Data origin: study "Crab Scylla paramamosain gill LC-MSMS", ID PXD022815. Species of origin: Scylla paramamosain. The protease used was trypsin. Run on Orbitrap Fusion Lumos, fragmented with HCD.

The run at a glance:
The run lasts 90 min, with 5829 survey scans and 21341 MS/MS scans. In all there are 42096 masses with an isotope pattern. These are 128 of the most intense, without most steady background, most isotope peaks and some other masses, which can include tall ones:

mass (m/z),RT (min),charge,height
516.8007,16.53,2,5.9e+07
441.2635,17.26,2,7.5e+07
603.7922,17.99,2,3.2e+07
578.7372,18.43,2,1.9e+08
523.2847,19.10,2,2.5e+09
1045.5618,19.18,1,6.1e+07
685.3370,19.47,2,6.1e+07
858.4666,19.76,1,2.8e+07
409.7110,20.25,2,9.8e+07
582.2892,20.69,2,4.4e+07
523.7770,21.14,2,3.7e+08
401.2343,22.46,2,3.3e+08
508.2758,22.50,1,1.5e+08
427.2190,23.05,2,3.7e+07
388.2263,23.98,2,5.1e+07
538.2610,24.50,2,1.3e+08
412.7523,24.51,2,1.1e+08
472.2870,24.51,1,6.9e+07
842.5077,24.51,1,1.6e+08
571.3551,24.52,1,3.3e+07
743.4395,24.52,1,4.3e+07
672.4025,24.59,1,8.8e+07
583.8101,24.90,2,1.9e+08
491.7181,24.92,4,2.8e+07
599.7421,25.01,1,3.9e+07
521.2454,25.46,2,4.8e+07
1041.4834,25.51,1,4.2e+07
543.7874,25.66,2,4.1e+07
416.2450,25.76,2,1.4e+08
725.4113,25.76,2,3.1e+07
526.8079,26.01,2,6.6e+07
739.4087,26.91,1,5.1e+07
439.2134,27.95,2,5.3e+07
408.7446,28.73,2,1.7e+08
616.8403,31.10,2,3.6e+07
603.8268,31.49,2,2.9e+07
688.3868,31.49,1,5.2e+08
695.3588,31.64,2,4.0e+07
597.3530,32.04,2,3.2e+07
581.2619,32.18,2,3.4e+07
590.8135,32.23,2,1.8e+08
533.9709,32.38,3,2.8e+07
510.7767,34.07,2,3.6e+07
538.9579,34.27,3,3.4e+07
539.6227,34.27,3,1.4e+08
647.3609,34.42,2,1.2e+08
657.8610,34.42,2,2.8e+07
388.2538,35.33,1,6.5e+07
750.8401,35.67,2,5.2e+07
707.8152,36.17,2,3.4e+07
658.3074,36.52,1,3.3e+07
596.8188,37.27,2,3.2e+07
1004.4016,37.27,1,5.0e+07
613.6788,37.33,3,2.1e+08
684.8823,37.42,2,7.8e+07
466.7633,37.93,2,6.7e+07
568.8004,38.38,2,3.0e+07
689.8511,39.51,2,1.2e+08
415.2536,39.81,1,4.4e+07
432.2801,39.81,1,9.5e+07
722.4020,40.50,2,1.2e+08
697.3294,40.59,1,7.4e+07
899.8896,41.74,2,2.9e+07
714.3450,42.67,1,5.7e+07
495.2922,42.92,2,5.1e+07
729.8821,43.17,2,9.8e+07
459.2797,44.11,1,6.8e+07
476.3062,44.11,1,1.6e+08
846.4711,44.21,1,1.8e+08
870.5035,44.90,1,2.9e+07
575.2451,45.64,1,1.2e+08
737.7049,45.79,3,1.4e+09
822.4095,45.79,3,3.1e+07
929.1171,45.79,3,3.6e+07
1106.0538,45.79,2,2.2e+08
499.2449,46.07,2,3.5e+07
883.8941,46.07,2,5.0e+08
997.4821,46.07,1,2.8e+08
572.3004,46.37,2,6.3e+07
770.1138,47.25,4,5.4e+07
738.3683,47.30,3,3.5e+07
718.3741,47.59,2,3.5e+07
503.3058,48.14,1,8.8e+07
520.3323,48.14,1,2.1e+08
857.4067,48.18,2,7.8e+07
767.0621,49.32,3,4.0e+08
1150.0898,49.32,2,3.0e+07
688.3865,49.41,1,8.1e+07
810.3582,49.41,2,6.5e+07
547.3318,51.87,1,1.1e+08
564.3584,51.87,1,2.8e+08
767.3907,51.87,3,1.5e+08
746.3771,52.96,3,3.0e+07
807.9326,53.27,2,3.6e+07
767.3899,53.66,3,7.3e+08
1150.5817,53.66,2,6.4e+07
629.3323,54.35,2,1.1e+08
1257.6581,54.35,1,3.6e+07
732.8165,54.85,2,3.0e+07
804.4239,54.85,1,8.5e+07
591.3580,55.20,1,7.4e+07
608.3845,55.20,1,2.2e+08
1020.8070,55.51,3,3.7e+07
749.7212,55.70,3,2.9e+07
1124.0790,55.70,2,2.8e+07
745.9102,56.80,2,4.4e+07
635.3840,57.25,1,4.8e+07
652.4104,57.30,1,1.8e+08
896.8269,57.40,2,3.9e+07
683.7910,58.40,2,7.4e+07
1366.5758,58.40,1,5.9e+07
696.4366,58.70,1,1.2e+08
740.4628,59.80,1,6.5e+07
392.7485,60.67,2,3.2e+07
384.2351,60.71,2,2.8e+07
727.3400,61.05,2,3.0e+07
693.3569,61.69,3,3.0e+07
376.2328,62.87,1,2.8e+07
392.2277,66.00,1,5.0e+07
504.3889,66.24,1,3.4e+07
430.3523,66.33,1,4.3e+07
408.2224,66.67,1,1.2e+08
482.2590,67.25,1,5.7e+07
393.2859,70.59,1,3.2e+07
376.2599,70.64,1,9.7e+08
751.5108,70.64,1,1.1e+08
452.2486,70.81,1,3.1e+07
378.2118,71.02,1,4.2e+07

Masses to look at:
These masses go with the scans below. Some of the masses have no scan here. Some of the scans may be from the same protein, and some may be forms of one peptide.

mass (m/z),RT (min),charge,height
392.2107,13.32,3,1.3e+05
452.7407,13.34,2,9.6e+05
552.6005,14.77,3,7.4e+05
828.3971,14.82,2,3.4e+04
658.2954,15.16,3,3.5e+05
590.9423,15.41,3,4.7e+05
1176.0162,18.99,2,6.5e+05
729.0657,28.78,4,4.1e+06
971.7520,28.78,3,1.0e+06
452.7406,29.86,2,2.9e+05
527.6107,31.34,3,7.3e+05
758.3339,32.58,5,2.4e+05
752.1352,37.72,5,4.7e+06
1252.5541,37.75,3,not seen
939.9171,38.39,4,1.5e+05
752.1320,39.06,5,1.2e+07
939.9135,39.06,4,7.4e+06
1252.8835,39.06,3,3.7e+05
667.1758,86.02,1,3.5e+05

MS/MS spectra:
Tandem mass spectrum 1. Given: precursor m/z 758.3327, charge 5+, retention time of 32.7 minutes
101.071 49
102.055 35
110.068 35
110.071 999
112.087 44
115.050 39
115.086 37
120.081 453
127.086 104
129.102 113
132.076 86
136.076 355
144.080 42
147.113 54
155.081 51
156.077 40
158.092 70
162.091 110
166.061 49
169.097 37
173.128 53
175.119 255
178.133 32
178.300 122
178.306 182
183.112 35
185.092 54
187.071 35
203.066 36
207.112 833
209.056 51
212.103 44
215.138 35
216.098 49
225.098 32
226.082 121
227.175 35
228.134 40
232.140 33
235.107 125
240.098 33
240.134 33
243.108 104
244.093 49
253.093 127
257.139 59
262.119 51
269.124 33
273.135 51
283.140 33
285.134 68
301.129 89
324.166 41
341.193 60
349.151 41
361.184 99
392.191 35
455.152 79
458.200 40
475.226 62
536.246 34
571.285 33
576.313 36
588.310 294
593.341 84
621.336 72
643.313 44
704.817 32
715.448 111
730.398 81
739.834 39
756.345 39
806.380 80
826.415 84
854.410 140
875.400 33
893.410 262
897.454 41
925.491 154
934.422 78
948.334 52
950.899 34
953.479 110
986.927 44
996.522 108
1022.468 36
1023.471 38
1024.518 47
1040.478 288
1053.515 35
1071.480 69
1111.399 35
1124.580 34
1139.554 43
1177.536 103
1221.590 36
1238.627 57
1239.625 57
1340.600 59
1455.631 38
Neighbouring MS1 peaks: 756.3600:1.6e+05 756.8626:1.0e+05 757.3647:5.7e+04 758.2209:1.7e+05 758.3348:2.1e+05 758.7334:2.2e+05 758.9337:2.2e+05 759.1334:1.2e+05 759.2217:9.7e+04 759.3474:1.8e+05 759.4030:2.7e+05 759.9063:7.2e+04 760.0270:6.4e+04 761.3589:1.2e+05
Suggested sequence: SFNQAPSRPSSGGGAVHDSDSQYDYHFSW(+31.99)LNGER, 40%; alternatively another sequence or form, 60%
Source protein: DnaJ homolog subfamily C member 10 (O3P69_013691, A0AAW0SR35), if the peptide is right
Fragment ions: 175.119 y1, 361.184 y3, 475.226 y4, 588.310 y5, 806.380 y6, 893.410 y7, 1040.478 y8, 1177.536 y9, 1340.600 y10, 1455.631 y11, 235.107 b2, 349.151 b3, 158.092 y1-NH3, 458.200 y4-NH3, 571.285 y5-NH3, 875.400 y7-H2O, 1022.468 y8-H2O, 207.112 a2, 115.050 int(GG), 169.097 int(AP), 185.092 int(PS), 187.071 int(GE), 203.066 int(DS), 216.098 int(SQ), 225.098 int(HD-CO), 228.134 int(LN), 243.108 int(NQ), 253.093 int(HD), 257.139 int(HF-CO), 262.119 int(FN), 273.135 int(YH-CO), 285.134 int(HF), 301.129 int(YH), 341.193 int(PSR), 455.152 int(HDSD), 101.071 imm Q, 102.055 imm E, 110.071 imm H, 112.087 imm R-NH3, 120.081 imm F, 136.076 imm Y, 1023.471 y8-H2O isotope

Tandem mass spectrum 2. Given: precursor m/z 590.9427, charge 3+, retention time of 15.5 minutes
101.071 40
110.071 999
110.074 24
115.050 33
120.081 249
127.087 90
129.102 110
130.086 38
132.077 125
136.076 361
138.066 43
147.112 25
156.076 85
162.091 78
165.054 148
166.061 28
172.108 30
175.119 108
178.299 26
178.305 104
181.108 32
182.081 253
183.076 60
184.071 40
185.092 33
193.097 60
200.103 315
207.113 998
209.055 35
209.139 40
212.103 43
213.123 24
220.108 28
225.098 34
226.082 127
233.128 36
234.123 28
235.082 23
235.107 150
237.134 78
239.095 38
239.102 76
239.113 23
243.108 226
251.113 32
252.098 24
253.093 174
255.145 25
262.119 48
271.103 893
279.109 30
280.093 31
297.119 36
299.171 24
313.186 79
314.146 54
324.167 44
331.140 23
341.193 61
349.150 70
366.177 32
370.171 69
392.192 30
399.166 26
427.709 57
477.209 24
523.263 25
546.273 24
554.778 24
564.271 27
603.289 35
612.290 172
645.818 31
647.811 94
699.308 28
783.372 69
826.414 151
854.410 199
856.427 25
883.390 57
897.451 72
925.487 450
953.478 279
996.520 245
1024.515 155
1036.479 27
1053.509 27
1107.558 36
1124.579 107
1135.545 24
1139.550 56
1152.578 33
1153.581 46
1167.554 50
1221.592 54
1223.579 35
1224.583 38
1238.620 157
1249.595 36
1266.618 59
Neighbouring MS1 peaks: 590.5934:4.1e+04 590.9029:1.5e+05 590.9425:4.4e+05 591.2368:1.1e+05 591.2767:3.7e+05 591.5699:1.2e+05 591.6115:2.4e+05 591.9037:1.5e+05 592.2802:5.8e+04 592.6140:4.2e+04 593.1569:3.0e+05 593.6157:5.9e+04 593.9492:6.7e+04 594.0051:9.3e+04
Suggested sequence: SFNQAPSRPSSGGGAVHD, 90%
Source protein: DnaJ homolog subfamily C member 10 (O3P69_013691, A0AAW0SR35)
Fragment ions: 271.103 y2, 370.171 y3, 699.308 y8, 883.390 y10, 1223.579 y13, 612.290 y13++, 647.811 y14++, 235.107 b2, 349.150 b3, 477.209 b4, 253.093 y2-H2O, 212.103 y4-H2O++, 603.289 y13-H2O++, 331.140 b3-H2O, 207.113 a2, 243.108 int(GGGA), 314.146 int(NQA), 341.193 int(PSR), 101.071 imm Q, 110.071 imm H, 120.081 imm F, 1224.583 y13 isotope

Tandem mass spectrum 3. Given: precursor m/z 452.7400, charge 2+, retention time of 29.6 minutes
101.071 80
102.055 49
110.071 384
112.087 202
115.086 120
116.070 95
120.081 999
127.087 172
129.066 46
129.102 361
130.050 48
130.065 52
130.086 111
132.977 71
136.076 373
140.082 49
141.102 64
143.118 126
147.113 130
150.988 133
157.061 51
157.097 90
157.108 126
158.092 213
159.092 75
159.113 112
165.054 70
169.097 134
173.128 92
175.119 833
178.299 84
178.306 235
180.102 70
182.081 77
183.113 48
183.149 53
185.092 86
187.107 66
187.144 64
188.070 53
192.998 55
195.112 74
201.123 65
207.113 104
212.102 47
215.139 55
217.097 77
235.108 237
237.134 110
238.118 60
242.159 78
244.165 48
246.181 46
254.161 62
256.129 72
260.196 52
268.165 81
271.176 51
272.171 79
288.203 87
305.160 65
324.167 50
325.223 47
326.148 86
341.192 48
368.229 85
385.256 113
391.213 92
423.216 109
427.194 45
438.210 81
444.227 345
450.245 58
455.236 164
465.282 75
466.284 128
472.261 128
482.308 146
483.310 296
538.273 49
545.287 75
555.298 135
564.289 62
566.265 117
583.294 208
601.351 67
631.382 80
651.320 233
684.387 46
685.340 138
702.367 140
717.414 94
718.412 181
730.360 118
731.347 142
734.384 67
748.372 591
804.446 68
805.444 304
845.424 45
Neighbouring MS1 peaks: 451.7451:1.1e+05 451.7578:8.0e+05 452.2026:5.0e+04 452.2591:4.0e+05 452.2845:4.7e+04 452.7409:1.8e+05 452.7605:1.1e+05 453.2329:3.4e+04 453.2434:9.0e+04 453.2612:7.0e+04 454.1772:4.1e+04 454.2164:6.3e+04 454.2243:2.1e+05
Suggested sequence: RPSNQFR, 99%
Source protein: DnaJ homolog subfamily C member 10 (O3P69_013691, A0AAW0SR35)
Fragment ions: 175.119 y1, 450.245 y3, 564.289 y4, 651.320 y5, 748.372 y6, 254.161 b2, 341.192 b3, 455.236 b4, 583.294 b5, 730.360 b6, 157.108 y1-H2O, 158.092 y1-NH3, 305.160 y2-NH3, 731.347 y6-NH3, 237.134 b2-NH3, 324.167 b3-NH3, 438.210 b4-NH3, 566.265 b5-NH3, 555.298 a5, 702.367 a6, 444.227 parent-NH3++, 427.194 int(PSNQ), 101.071 imm Q, 112.087 imm R-NH3, 120.081 imm F

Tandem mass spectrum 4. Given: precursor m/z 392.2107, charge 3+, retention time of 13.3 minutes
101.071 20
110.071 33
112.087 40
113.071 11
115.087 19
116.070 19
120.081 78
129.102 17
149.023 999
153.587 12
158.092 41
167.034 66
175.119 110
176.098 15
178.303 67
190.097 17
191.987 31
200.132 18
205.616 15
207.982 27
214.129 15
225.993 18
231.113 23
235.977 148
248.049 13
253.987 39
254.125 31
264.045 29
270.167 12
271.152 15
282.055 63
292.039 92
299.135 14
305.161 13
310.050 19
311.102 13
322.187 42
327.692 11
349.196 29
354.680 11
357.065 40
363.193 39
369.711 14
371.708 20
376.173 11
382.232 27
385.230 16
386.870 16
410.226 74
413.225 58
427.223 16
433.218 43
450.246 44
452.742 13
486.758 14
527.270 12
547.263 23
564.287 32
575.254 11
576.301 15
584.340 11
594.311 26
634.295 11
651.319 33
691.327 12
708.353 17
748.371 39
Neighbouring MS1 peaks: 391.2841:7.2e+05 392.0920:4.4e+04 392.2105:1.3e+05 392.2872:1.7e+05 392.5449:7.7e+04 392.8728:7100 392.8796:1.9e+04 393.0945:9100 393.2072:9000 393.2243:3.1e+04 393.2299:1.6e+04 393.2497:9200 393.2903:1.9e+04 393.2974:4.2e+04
Compared with scan 3, the neutral mass is about 270.14 Da heavier. The peaks in common include scan 3's y1, y3, y4, y5 and y6.
Suggested sequence: NRRPSNQFR, 99%
Source protein: DnaJ homolog subfamily C member 10 (O3P69_013691, A0AAW0SR35)
Fragment ions: 175.119 y1, 322.187 y2, 450.246 y3, 564.287 y4, 651.319 y5, 748.371 y6, 452.742 y7++, 271.152 b2, 214.129 b3++, 363.193 b6++, 427.223 b7++, 158.092 y1-NH3, 305.161 y2-NH3, 433.218 y3-NH3, 547.263 y4-NH3, 634.295 y5-NH3, 254.125 b2-NH3, 410.226 b3-NH3, 205.616 b3-NH3++, 594.311 b5-NH3, 708.353 b6-NH3, 354.680 b6-NH3++, 299.135 int(PSN), 101.071 imm Q, 112.087 imm R-NH3, 120.081 imm F

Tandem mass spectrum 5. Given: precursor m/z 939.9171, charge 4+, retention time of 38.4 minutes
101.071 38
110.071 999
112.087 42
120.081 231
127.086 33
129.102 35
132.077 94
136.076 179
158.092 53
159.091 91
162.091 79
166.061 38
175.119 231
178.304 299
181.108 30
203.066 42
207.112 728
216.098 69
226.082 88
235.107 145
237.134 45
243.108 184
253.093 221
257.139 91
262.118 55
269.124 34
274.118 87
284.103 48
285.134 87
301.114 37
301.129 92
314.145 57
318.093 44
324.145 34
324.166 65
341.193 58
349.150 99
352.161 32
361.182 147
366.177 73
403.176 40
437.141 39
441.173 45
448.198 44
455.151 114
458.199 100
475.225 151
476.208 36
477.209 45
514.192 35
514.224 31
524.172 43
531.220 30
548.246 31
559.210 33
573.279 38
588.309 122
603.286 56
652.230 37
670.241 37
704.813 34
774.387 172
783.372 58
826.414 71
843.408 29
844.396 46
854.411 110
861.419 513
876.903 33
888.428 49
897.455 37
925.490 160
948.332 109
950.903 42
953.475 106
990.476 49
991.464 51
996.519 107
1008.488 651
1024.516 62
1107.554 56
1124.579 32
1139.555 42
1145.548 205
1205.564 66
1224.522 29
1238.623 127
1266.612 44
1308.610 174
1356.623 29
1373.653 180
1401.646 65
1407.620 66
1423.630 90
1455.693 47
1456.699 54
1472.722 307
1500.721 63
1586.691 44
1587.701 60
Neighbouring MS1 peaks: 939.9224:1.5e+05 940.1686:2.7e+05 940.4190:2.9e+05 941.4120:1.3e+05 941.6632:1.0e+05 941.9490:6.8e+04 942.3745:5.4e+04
Suggested sequence: SFNQAPSRPSSGGGAVHDSDSQYDYHFSWLNGER at M+1, 99%
Source protein: DnaJ homolog subfamily C member 10 (O3P69_013691, A0AAW0SR35)
Fragment ions: 175.119 y1, 361.182 y3, 475.225 y4, 588.309 y5, 774.387 y6, 861.419 y7, 1008.488 y8, 1145.548 y9, 573.279 y9++, 1308.610 y10, 1423.630 y11, 1586.691 y12, 235.107 b2, 349.150 b3, 477.209 b4, 548.246 b5, 888.428 b8, 1401.646 b15, 1500.721 b16, 876.903 b18++, 1224.522 b24++, 158.092 y1-NH3, 458.199 y4-NH3, 843.408 y7-H2O, 844.396 y7-NH3, 990.476 y8-H2O, 991.464 y8-NH3, 531.220 b5-NH3, 207.112 a2, 1373.653 a15, 1472.722 a16, 203.066 int(DS), 216.098 int(SQ), 237.134 int(VH), 243.108 int(NQ), 253.093 int(HD), 257.139 int(HF-CO), 262.118 int(FN), 274.118 int(SW), 285.134 int(HF), 301.114 int(NGE), 301.129 int(YH), 314.145 int(NQA), 318.093 int(DSD), 341.193 int(PSR), 352.161 int(VHD), 448.198 int(YHF), 455.151 int(HDSD), 101.071 imm Q, 110.071 imm H, 112.087 imm R-NH3, 120.081 imm F, 136.076 imm Y, 159.091 imm W, 1587.701 y12 isotope

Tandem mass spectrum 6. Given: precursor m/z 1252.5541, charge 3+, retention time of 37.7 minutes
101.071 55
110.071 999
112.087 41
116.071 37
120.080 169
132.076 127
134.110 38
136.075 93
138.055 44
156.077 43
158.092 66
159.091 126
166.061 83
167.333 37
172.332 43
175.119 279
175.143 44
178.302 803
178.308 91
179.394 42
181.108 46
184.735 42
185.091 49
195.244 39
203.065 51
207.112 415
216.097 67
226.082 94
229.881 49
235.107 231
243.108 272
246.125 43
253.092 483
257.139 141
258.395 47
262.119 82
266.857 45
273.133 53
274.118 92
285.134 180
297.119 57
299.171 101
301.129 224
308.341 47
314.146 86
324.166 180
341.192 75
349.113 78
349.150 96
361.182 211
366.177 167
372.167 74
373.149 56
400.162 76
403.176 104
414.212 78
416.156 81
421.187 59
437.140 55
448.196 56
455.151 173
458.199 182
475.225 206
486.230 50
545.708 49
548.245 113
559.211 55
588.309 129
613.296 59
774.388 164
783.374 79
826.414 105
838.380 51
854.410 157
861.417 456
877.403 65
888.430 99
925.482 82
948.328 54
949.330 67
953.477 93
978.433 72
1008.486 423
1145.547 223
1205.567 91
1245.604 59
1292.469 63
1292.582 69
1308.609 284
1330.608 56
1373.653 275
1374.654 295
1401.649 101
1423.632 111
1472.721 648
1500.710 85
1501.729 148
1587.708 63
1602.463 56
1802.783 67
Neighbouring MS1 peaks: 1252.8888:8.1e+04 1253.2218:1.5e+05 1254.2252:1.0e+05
Suggested sequence: SFNQAPSRPSSGGGAVHDSDSQYDYHFSWLNGER, 99%
Source protein: DnaJ homolog subfamily C member 10 (O3P69_013691, A0AAW0SR35)
Fragment ions: 175.119 y1, 361.182 y3, 475.225 y4, 588.309 y5, 774.388 y6, 861.417 y7, 1008.486 y8, 1145.547 y9, 1308.609 y10, 1423.632 y11, 235.107 b2, 349.150 b3, 548.245 b5, 888.430 b8, 1330.608 b14, 1401.649 b15, 1500.710 b16, 158.092 y1-NH3, 458.199 y4-NH3, 207.112 a2, 1373.653 a15, 1472.721 a16, 243.108 int(GGGA), 314.146 int(NQA), 341.192 int(PSR), 372.167 int(HFS), 403.176 int(FSW-H2O), 414.212 int(WLN), 416.156 int(DYH), 421.187 int(FSW), 448.196 int(YHF), 455.151 int(HDSD), 101.071 imm Q, 110.071 imm H, 112.087 imm R-NH3, 120.080 imm F, 136.075 imm Y, 159.091 imm W, 1374.654 a15 isotope

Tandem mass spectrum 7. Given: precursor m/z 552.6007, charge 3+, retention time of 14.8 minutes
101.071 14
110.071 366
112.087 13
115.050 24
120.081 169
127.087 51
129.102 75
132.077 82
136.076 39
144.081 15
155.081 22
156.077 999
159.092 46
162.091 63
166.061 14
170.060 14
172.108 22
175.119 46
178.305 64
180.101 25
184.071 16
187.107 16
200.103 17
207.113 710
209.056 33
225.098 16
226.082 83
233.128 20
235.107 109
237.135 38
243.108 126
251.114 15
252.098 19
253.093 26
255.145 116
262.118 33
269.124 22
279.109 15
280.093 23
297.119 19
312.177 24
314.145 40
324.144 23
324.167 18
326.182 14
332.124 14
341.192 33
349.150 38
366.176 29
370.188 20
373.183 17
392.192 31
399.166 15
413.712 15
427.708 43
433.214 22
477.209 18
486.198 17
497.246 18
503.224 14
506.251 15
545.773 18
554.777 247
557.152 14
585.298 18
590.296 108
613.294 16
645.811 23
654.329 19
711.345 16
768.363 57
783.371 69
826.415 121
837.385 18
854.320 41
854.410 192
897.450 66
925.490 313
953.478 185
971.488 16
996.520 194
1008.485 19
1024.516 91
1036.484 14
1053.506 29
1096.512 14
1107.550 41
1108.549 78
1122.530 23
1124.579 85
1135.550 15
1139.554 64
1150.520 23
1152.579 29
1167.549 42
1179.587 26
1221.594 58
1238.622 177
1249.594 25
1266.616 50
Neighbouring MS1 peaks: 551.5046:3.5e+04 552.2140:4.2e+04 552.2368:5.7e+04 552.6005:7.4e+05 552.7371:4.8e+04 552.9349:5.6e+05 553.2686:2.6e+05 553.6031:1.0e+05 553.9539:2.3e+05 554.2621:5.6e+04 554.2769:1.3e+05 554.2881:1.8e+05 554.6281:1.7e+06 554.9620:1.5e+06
Compared with scan 2, this peptide measures about 115.03 Da lighter. Shared peaks include that scan's b2, b3 and b4. Moved by the same mass, divided by the ion's charge: that scan's y2 to 156.077 (y1 here), y3 to 255.145 (y2 here), y10 to 768.363 (y9 here), y13 to 1108.549 (y12 here), y13++ to 554.777 (y12++ here).
Suggested sequence: SFNQAPSRPSSGGGAVH, 99%
Source protein: DnaJ homolog subfamily C member 10 (O3P69_013691, A0AAW0SR35)
Fragment ions: 156.077 y1, 255.145 y2, 326.182 y3, 497.246 y6, 768.363 y9, 506.251 y11++, 1108.549 y12, 554.777 y12++, 1179.587 y13, 590.296 y13++, 654.329 y14++, 711.345 y15++, 235.107 b2, 349.150 b3, 477.209 b4, 237.135 y2-H2O, 545.773 y12-H2O++, 645.811 y14-NH3++, 332.124 b3-NH3, 207.113 a2, 115.050 int(GG), 172.108 int(QA-CO), 200.103 int(QA), 243.108 int(NQ), 262.118 int(FN), 314.145 int(NQA), 341.192 int(PSR), 101.071 imm Q, 110.071 imm H, 112.087 imm R-NH3, 120.081 imm F

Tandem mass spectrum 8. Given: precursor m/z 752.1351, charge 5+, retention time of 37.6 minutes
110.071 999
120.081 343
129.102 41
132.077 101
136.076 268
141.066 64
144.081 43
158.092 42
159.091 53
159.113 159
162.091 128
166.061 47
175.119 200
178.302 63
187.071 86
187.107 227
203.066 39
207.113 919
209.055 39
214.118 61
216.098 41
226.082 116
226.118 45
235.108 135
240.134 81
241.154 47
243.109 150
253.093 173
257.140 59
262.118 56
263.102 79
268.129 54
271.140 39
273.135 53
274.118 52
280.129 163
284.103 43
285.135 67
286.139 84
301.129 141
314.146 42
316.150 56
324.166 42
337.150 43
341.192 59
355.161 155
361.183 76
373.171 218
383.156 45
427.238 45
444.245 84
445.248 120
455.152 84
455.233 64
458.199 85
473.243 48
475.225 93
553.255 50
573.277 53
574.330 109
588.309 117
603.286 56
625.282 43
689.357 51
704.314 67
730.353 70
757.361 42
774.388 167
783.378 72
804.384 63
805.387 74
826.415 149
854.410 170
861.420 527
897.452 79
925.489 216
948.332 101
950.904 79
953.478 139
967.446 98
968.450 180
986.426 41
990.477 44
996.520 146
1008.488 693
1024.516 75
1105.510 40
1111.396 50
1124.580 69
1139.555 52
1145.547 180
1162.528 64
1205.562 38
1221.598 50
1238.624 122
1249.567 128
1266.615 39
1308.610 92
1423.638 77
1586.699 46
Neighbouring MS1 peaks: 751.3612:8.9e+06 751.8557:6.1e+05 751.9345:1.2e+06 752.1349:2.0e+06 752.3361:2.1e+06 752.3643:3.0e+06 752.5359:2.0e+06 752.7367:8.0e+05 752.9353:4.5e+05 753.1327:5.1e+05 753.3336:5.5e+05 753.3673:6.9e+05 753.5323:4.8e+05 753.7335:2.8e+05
Suggested sequence: SFNQAPSRPSSGGGAVHDSDSQYDYHFSWLNGER at M+1, 90%
Source protein: DnaJ homolog subfamily C member 10 (O3P69_013691, A0AAW0SR35)
Fragment ions: 175.119 y1, 361.183 y3, 475.225 y4, 588.309 y5, 774.388 y6, 861.420 y7, 1008.488 y8, 1145.547 y9, 573.277 y9++, 1308.610 y10, 1423.638 y11, 1586.699 y12, 235.108 b2, 158.092 y1-NH3, 458.199 y4-NH3, 757.361 y6-NH3, 990.477 y8-H2O, 968.450 b9-NH3, 207.113 a2, 187.071 int(GE), 203.066 int(DS), 216.098 int(SQ), 243.109 int(NQ), 253.093 int(HD), 257.140 int(HF-CO), 262.118 int(FN), 273.135 int(YH-CO), 274.118 int(SW), 285.135 int(HF), 301.129 int(YH), 314.146 int(NQA), 341.192 int(PSR), 455.152 int(HDSD), 110.071 imm H, 120.081 imm F, 136.076 imm Y, 159.091 imm W

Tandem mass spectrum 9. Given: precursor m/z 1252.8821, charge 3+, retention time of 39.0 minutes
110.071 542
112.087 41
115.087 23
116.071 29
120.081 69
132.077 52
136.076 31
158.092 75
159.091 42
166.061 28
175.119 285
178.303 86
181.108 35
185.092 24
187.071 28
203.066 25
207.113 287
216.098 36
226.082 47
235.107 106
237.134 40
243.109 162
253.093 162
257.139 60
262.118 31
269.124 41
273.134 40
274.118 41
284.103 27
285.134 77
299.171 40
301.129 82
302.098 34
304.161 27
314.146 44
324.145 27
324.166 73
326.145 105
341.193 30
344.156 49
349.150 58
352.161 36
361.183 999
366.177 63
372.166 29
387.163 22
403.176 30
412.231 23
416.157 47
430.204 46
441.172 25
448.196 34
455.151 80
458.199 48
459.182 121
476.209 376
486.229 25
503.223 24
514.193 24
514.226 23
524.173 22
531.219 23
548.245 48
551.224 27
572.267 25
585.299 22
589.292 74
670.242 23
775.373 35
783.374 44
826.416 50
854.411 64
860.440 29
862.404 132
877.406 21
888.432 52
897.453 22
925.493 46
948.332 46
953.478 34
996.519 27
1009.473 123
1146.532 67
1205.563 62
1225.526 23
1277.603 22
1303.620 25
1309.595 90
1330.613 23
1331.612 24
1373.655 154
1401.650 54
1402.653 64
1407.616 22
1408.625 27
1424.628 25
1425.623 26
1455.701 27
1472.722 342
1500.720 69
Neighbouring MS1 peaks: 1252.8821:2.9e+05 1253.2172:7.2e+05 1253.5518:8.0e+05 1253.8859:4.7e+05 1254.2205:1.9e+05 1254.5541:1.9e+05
Against scan 6, the neutral mass is about 0.98 Da heavier. The peaks in common include that scan's b3, b5, b8, b14, b15, b16, y1 and y3. Shifted by that mass: scan 6's y4 to 476.209, y5 to 589.292, y6 to 775.373, y7 to 862.404, y8 to 1009.473.
Suggested sequence: SFNQAPSRPSSGGGAVHDSDSQYDYHFSWLN(+0.98)GER, 99%
Source protein: DnaJ homolog subfamily C member 10 (O3P69_013691, A0AAW0SR35)
Fragment ions: 175.119 y1, 304.161 y2, 361.183 y3, 476.209 y4, 589.292 y5, 775.373 y6, 862.404 y7, 1009.473 y8, 1146.532 y9, 1309.595 y10, 1424.628 y11, 235.107 b2, 349.150 b3, 548.245 b5, 888.432 b8, 1330.613 b14, 1401.650 b15, 1500.720 b16, 158.092 y1-NH3, 344.156 y3-NH3, 458.199 y4-H2O, 459.182 y4-NH3, 572.267 y5-NH3, 531.219 b5-NH3, 207.113 a2, 860.440 a8, 1373.655 a15, 1472.722 a16, 185.092 int(PS), 187.071 int(GE), 203.066 int(DS), 216.098 int(SQ), 237.134 int(VH), 243.109 int(NQ), 253.093 int(HD), 257.139 int(HF-CO), 262.118 int(FN), 273.134 int(YH-CO), 274.118 int(SW), 285.134 int(HF), 301.129 int(YH), 302.098 int(N(+0.98)GE), 314.146 int(NQA), 341.193 int(PSR), 352.161 int(VHD), 372.166 int(HFS), 412.231 int(APSR), 416.157 int(DYH), 448.196 int(YHF), 455.151 int(HDSD), 110.071 imm H, 112.087 imm R-NH3, 120.081 imm F, 136.076 imm Y, 159.091 imm W, 1331.612 b14 isotope, 1402.653 b15 isotope, 1425.623 y11 isotope

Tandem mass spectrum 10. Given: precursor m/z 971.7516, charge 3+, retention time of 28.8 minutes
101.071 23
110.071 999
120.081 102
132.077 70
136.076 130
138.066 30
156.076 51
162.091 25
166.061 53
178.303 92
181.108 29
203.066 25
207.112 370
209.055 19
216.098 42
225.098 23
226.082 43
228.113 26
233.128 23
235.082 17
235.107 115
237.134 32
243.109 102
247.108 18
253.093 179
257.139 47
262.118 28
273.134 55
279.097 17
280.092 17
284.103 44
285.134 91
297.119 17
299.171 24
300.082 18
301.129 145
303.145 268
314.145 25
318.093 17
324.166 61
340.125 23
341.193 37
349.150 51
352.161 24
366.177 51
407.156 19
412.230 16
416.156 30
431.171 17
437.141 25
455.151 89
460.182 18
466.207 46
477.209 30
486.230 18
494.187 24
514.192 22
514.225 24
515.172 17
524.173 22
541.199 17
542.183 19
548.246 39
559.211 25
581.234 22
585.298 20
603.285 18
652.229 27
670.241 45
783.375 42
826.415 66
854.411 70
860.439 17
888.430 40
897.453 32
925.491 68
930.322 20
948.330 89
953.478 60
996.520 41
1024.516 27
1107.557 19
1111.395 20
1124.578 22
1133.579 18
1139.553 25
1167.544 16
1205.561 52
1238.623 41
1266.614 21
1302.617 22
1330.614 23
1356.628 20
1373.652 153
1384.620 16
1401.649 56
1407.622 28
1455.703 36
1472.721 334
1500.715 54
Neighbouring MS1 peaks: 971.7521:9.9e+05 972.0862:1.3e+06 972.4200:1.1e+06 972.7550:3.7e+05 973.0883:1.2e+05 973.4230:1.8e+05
Compared with scan 6, the neutral mass is about 842.41 Da lighter. Recurring here: scan 6's b2, b3, b5, b8, b14, b15 and b16. Moved by the same mass: scan 6's y9 to 303.145 (y2 here), y10 to 466.207 (y3 here), y11 to 581.234 (y4 here).
Suggested sequence: SFNQAPSRPSSGGGAVHDSDSQYDYHF, 90%
Source protein: DnaJ homolog subfamily C member 10 (O3P69_013691, A0AAW0SR35)
Fragment ions: 303.145 y2, 466.207 y3, 581.234 y4, 235.107 b2, 349.150 b3, 477.209 b4, 548.246 b5, 888.430 b8, 1330.614 b14, 1401.649 b15, 1500.715 b16, 285.134 y2-H2O, 460.182 b4-NH3, 1384.620 b15-NH3, 207.112 a2, 860.439 a8, 1302.617 a14, 1373.652 a15, 1472.721 a16, 203.066 int(DS), 216.098 int(SQ), 225.098 int(HD-CO), 237.134 int(VH), 243.109 int(NQ), 253.093 int(HD), 262.118 int(FN), 273.134 int(YH-CO), 279.097 int(YD), 300.082 int(DSD-H2O), 301.129 int(YH), 314.145 int(NQA), 318.093 int(DSD), 340.125 int(HDS), 341.193 int(PSR), 352.161 int(VHD), 407.156 int(QYD), 412.230 int(APSR), 416.156 int(DYH), 455.151 int(HDSD), 494.187 int(DSQY), 101.071 imm Q, 110.071 imm H, 120.081 imm F, 136.076 imm Y

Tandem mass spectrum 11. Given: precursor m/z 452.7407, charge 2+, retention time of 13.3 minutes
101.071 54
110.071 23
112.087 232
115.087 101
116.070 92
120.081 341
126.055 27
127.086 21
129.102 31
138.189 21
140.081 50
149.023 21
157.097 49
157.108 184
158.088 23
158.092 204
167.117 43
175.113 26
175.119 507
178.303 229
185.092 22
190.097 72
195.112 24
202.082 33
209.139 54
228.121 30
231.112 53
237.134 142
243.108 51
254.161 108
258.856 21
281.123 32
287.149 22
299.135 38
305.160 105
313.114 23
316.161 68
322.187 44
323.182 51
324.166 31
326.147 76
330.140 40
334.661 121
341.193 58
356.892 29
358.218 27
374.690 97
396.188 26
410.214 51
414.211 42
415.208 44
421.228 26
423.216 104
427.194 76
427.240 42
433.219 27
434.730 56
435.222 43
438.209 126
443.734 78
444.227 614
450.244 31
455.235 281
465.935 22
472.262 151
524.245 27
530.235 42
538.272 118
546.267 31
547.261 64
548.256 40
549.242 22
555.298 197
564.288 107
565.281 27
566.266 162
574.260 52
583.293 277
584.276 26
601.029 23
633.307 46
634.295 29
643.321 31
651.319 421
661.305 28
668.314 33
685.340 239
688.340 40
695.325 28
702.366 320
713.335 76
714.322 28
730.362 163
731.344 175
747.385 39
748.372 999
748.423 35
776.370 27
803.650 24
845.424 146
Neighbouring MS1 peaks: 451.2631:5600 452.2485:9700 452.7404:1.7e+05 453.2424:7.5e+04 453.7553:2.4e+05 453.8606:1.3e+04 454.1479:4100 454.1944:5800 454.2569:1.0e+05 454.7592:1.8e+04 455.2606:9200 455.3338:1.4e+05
Same precursor as scan 3, but 16 min earlier. Recurring here: that scan's b4, b5, b6, y1, y3, y4, y5 and y6.
Suggested sequence: RPSNQFR, 99%
Source protein: DnaJ homolog subfamily C member 10 (O3P69_013691, A0AAW0SR35)
Fragment ions: 175.119 y1, 322.187 y2, 450.244 y3, 564.288 y4, 651.319 y5, 748.372 y6, 374.690 y6++, 254.161 b2, 341.193 b3, 455.235 b4, 228.121 b4++, 583.293 b5, 730.362 b6, 157.108 y1-H2O, 158.092 y1-NH3, 305.160 y2-NH3, 433.219 y3-NH3, 547.261 y4-NH3, 633.307 y5-H2O, 634.295 y5-NH3, 731.344 y6-NH3, 237.134 b2-NH3, 323.182 b3-H2O, 324.166 b3-NH3, 438.209 b4-NH3, 565.281 b5-H2O, 566.266 b5-NH3, 713.335 b6-NH3, 427.240 a4, 555.298 a5, 702.366 a6, 443.734 parent-H2O++, 444.227 parent-NH3++, 157.097 int(PS-CO), 185.092 int(PS), 202.082 int(SN), 243.108 int(NQ), 281.123 int(PSN-H2O), 299.135 int(PSN), 330.140 int(SNQ), 427.194 int(PSNQ), 574.260 int(PSNQF), 101.071 imm Q, 112.087 imm R-NH3, 120.081 imm F

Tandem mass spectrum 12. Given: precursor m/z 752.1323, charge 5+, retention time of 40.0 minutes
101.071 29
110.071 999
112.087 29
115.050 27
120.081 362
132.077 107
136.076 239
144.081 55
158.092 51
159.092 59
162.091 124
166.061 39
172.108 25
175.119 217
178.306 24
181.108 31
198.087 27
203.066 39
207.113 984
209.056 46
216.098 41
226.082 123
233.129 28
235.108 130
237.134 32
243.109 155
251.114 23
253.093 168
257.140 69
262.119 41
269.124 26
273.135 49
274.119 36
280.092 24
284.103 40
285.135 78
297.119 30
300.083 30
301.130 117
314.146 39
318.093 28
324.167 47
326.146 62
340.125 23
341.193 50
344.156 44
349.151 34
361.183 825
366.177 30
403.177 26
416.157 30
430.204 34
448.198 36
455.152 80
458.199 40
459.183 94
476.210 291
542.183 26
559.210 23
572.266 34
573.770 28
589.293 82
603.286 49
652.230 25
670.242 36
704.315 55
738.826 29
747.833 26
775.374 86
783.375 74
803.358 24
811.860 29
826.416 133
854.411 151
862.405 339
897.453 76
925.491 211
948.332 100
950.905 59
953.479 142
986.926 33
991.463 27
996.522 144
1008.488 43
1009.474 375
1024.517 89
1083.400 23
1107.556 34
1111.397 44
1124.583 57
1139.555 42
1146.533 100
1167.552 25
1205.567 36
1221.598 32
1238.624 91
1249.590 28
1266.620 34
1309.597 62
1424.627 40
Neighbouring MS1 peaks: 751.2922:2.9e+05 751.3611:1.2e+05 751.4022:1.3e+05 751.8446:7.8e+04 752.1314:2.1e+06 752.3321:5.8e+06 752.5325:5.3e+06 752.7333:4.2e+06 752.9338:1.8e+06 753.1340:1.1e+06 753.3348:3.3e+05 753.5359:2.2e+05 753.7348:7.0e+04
The same neutral mass as scan 9, at another charge. Shared peaks include that scan's y4, y5, y6, y7, y8, y9, y10 and y11.
Suggested sequence: SFNQAPSRPSSGGGAVHDSDSQYDYHFSWLN(+0.98)GER, 90%
Source protein: DnaJ homolog subfamily C member 10 (O3P69_013691, A0AAW0SR35)
Fragment ions: 175.119 y1, 361.183 y3, 476.210 y4, 589.293 y5, 775.374 y6, 862.405 y7, 1009.474 y8, 1146.533 y9, 573.770 y9++, 1309.597 y10, 1424.627 y11, 235.108 b2, 349.151 b3, 158.092 y1-NH3, 344.156 y3-NH3, 458.199 y4-H2O, 459.183 y4-NH3, 572.266 y5-NH3, 991.463 y8-H2O, 207.113 a2, 115.050 int(GG), 198.087 int(SQ-H2O), 203.066 int(DS), 216.098 int(SQ), 237.134 int(VH), 243.109 int(NQ), 253.093 int(HD), 257.140 int(HF-CO), 262.119 int(FN), 273.135 int(YH-CO), 274.119 int(SW), 285.135 int(HF), 300.083 int(DSD-H2O), 301.130 int(YH), 314.146 int(NQA), 318.093 int(DSD), 340.125 int(HDS), 341.193 int(PSR), 416.157 int(DYH), 448.198 int(YHF), 455.152 int(HDSD), 101.071 imm Q, 110.071 imm H, 112.087 imm R-NH3, 120.081 imm F, 136.076 imm Y, 159.092 imm W

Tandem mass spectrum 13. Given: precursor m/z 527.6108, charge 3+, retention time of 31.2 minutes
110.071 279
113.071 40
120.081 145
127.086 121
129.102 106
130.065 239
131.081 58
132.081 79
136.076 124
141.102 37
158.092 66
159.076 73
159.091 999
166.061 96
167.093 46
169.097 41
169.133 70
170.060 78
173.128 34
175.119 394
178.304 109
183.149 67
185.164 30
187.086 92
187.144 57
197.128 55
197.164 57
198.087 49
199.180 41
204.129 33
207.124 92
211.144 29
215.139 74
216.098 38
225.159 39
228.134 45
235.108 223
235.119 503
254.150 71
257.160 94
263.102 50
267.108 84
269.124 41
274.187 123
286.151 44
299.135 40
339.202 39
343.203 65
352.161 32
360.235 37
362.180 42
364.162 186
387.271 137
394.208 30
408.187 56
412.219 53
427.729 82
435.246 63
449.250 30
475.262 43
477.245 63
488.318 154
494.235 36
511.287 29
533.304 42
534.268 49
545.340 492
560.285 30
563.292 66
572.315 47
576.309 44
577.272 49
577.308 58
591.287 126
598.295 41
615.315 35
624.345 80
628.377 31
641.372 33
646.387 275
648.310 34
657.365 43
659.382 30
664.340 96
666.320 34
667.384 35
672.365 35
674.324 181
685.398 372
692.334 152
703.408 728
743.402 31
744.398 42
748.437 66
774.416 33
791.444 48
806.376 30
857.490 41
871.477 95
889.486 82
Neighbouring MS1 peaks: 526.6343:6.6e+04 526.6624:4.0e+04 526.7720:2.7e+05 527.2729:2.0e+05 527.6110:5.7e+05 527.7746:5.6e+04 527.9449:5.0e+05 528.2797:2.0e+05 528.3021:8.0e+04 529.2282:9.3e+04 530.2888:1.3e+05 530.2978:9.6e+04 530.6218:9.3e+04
Suggested sequence: PHELGGTWGTGTIVR, 99%
Source protein: Chitin-binding type-4 domain-containing protein (O3P69_002488, A0AAW0UNA1)
Fragment ions: 175.119 y1, 274.187 y2, 387.271 y3, 488.318 y4, 545.340 y5, 646.387 y6, 703.408 y7, 889.486 y8, 235.119 b2, 364.162 b3, 477.245 b4, 534.268 b5, 591.287 b6, 692.334 b7, 158.092 y1-NH3, 257.160 y2-NH3, 628.377 y6-H2O, 685.398 y7-H2O, 343.203 y7-H2O++, 871.477 y8-H2O, 674.324 b7-H2O, 207.124 a2, 449.250 a4, 563.292 a6, 664.340 a7, 131.081 int(GT-CO), 159.076 int(GT), 187.144 int(TI-CO), 197.128 int(TI-H2O), 198.087 int(GGT-H2O), 215.139 int(TI), 216.098 int(GGT), 228.134 int(LGG), 267.108 int(HE), 110.071 imm H, 159.091 imm W

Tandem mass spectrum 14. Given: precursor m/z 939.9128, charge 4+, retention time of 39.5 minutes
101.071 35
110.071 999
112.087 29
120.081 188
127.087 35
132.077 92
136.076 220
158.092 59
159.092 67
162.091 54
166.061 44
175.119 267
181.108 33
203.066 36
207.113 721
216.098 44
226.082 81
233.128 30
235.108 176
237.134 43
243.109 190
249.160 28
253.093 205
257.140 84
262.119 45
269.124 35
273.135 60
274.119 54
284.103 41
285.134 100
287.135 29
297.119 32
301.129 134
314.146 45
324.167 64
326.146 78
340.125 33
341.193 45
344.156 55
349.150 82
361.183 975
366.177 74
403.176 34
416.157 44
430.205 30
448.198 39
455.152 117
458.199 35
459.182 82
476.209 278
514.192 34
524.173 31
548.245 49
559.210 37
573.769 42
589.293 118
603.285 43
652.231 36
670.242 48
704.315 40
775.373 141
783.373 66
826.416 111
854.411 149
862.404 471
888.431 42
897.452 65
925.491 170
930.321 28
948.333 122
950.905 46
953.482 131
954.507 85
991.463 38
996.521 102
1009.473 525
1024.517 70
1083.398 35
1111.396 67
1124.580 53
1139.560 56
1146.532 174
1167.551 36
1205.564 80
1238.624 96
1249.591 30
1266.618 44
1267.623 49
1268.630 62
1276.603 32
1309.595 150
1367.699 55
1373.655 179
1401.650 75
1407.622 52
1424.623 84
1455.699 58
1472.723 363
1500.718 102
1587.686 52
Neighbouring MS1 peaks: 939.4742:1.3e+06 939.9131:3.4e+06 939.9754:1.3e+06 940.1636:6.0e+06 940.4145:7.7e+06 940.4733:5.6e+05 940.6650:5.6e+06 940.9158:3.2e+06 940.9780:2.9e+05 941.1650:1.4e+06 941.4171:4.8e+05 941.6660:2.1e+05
Same neutral mass as scan 9, in a different charge state and at about the same time. The peaks in common include scan 9's y4, y5, y6, y7, y8, y9, y10 and y11.
Suggested sequence: SFNQAPSRPSSGGGAVHDSDSQYDYHFSWLN(+0.98)GER, 99%
Source protein: DnaJ homolog subfamily C member 10 (O3P69_013691, A0AAW0SR35)
Fragment ions: 175.119 y1, 361.183 y3, 476.209 y4, 589.293 y5, 775.373 y6, 862.404 y7, 1009.473 y8, 1146.532 y9, 573.769 y9++, 1309.595 y10, 1424.623 y11, 1587.686 y12, 235.108 b2, 349.150 b3, 548.245 b5, 888.431 b8, 1401.650 b15, 1500.718 b16, 158.092 y1-NH3, 287.135 y2-NH3, 344.156 y3-NH3, 458.199 y4-H2O, 459.182 y4-NH3, 991.463 y8-H2O, 207.113 a2, 1373.655 a15, 1472.723 a16, 203.066 int(DS), 216.098 int(SQ), 237.134 int(VH), 243.109 int(NQ), 253.093 int(HD), 257.140 int(HF-CO), 262.119 int(FN), 273.135 int(YH-CO), 274.119 int(SW), 285.134 int(HF), 301.129 int(YH), 314.146 int(NQA), 340.125 int(HDS), 341.193 int(PSR), 416.157 int(DYH), 448.198 int(YHF), 455.152 int(HDSD), 101.071 imm Q, 110.071 imm H, 112.087 imm R-NH3, 120.081 imm F, 136.076 imm Y, 159.092 imm W

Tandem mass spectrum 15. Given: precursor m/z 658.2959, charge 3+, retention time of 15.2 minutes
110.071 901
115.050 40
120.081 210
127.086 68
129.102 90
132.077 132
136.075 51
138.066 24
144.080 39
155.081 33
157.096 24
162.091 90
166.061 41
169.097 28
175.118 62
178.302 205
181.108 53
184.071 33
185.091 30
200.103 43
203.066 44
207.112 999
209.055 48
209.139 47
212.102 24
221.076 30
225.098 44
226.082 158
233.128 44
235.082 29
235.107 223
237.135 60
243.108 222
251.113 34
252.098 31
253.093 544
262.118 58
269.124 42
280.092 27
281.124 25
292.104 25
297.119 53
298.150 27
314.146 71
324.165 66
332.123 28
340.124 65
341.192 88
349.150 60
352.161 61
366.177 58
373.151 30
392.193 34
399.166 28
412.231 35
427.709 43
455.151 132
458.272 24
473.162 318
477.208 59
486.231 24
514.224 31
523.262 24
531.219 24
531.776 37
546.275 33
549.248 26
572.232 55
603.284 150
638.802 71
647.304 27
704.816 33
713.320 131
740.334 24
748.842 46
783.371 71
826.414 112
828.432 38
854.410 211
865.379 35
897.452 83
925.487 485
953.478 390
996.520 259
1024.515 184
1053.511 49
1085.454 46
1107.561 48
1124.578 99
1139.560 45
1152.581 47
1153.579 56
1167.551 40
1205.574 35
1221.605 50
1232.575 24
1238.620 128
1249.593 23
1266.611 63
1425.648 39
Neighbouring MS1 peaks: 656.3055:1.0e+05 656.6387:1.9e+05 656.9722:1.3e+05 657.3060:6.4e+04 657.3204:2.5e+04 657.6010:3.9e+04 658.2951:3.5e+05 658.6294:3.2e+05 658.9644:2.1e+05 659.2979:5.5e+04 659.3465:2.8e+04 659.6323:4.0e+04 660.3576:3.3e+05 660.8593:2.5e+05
Relative to scan 2, the neutral mass is about 202.06 Da heavier. Shared peaks include scan 2's b2, b3 and b4. Moved by the same mass, divided by the ion's charge: that scan's y2 to 473.162 (y4 here), y3 to 572.232 (y5 here), y10 to 1085.454 (y12 here), y13++ to 713.320 (y15++ here), y14++ to 748.842 (y16++ here).
Suggested sequence: SFNQAPSRPSSGGGAVHDSD, 90%
Source protein: DnaJ homolog subfamily C member 10 (O3P69_013691, A0AAW0SR35)
Fragment ions: 221.076 y2, 473.162 y4, 572.232 y5, 1085.454 y12, 713.320 y15++, 748.842 y16++, 235.107 b2, 349.150 b3, 477.208 b4, 203.066 y2-H2O, 455.151 y4-H2O, 332.123 b3-NH3, 531.219 b5-NH3, 207.112 a2, 243.108 int(GGGA), 314.146 int(NQA), 340.124 int(HDS), 341.192 int(PSR), 352.161 int(VHD), 412.231 int(APSR), 110.071 imm H, 120.081 imm F

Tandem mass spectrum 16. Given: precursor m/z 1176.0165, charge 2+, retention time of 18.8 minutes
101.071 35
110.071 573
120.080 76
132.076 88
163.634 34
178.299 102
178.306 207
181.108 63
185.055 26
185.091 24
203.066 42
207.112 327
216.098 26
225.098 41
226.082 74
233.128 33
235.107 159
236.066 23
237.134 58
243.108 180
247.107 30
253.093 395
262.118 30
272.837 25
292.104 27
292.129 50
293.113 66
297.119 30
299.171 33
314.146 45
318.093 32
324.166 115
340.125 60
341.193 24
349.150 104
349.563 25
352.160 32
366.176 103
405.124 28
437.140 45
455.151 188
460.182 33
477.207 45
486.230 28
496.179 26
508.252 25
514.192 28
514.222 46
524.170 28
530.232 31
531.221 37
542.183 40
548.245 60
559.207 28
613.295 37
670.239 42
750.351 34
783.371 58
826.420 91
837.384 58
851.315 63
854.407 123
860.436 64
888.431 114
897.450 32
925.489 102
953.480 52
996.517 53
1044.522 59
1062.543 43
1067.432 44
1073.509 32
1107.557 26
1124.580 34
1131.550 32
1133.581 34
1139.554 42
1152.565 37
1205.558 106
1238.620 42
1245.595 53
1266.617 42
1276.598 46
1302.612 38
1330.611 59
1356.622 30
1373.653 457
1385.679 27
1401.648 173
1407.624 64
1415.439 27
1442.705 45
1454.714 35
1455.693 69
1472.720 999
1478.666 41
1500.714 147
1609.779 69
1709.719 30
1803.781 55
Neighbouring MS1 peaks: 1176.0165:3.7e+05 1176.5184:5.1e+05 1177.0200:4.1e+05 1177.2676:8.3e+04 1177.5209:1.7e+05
Compared with scan 15, this peptide measures about 378.15 Da heavier. Recurring here: that scan's b2, b3 and b4. Shifted by that mass: scan 15's y4 to 851.315 (y7 here).
Suggested sequence: SFNQAPSRPSSGGGAVHDSDSQY, 90%
Source protein: DnaJ homolog subfamily C member 10 (O3P69_013691, A0AAW0SR35)
Fragment ions: 851.315 y7, 1803.781 y18, 235.107 b2, 349.150 b3, 477.207 b4, 548.245 b5, 888.431 b8, 1330.611 b14, 1401.648 b15, 1500.714 b16, 292.129 y2-H2O, 293.113 y2-NH3, 460.182 b4-NH3, 530.232 b5-H2O, 531.221 b5-NH3, 207.112 a2, 860.436 a8, 1302.612 a14, 1373.653 a15, 1472.720 a16, 243.108 int(GGGA), 314.146 int(NQA), 318.093 int(DSD), 340.125 int(HDS), 341.193 int(PSR), 352.160 int(VHD), 405.124 int(DSDS), 455.151 int(HDSD), 101.071 imm Q, 110.071 imm H, 120.080 imm F

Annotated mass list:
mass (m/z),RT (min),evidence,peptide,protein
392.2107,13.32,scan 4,NRRPSNQFR,DnaJ homolog subfamily C member 10 (A0AAW0SR35)
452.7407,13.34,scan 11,RPSNQFR,DnaJ homolog subfamily C member 10 (A0AAW0SR35)
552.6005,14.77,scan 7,SFNQAPSRPSSGGGAVH,DnaJ homolog subfamily C member 10 (A0AAW0SR35)
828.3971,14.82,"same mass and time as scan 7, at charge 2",SFNQAPSRPSSGGGAVH,DnaJ homolog subfamily C member 10 (A0AAW0SR35)
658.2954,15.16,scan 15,SFNQAPSRPSSGGGAVHDSD,DnaJ homolog subfamily C member 10 (A0AAW0SR35)
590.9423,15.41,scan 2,SFNQAPSRPSSGGGAVHD,DnaJ homolog subfamily C member 10 (A0AAW0SR35)
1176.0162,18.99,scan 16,SFNQAPSRPSSGGGAVHDSDSQY,DnaJ homolog subfamily C member 10 (A0AAW0SR35)
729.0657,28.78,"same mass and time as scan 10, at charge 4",SFNQAPSRPSSGGGAVHDSDSQYDYHF,DnaJ homolog subfamily C member 10 (A0AAW0SR35)
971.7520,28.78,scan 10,SFNQAPSRPSSGGGAVHDSDSQYDYHF,DnaJ homolog subfamily C member 10 (A0AAW0SR35)
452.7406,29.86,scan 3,RPSNQFR,DnaJ homolog subfamily C member 10 (A0AAW0SR35)
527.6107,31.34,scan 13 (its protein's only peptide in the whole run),PHELGGTWGTGTIVR,Chitin-binding type-4 domain-containing protein (A0AAW0UNA1) (rests on one peptide)
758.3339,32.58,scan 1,SFNQAPSRPSSGGGAVHDSDSQYDYHFSW(+31.99)LNGER (only a guess),"DnaJ homolog subfamily C member 10 (A0AAW0SR35), if the peptide is right"
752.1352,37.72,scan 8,SFNQAPSRPSSGGGAVHDSDSQYDYHFSWLNGER at M+1,DnaJ homolog subfamily C member 10 (A0AAW0SR35)
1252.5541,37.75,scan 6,SFNQAPSRPSSGGGAVHDSDSQYDYHFSWLNGER,DnaJ homolog subfamily C member 10 (A0AAW0SR35)
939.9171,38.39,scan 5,SFNQAPSRPSSGGGAVHDSDSQYDYHFSWLNGER at M+1,DnaJ homolog subfamily C member 10 (A0AAW0SR35)
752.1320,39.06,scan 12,SFNQAPSRPSSGGGAVHDSDSQYDYHFSWLN(+0.98)GER,DnaJ homolog subfamily C member 10 (A0AAW0SR35)
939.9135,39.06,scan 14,SFNQAPSRPSSGGGAVHDSDSQYDYHFSWLN(+0.98)GER,DnaJ homolog subfamily C member 10 (A0AAW0SR35)
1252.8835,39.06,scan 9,SFNQAPSRPSSGGGAVHDSDSQYDYHFSWLN(+0.98)GER,DnaJ homolog subfamily C member 10 (A0AAW0SR35)
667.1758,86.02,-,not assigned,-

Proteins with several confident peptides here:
- Scans 2, 3, 4, 5, 6, 7, 8, 9, 10, 11, 12, 14, 15 and 16: 8 peptides of DnaJ homolog subfamily C member 10 (O3P69_013691, A0AAW0SR35). These scans cover residues 88-130 of its 1078 residues. Scan 1 may belong here too.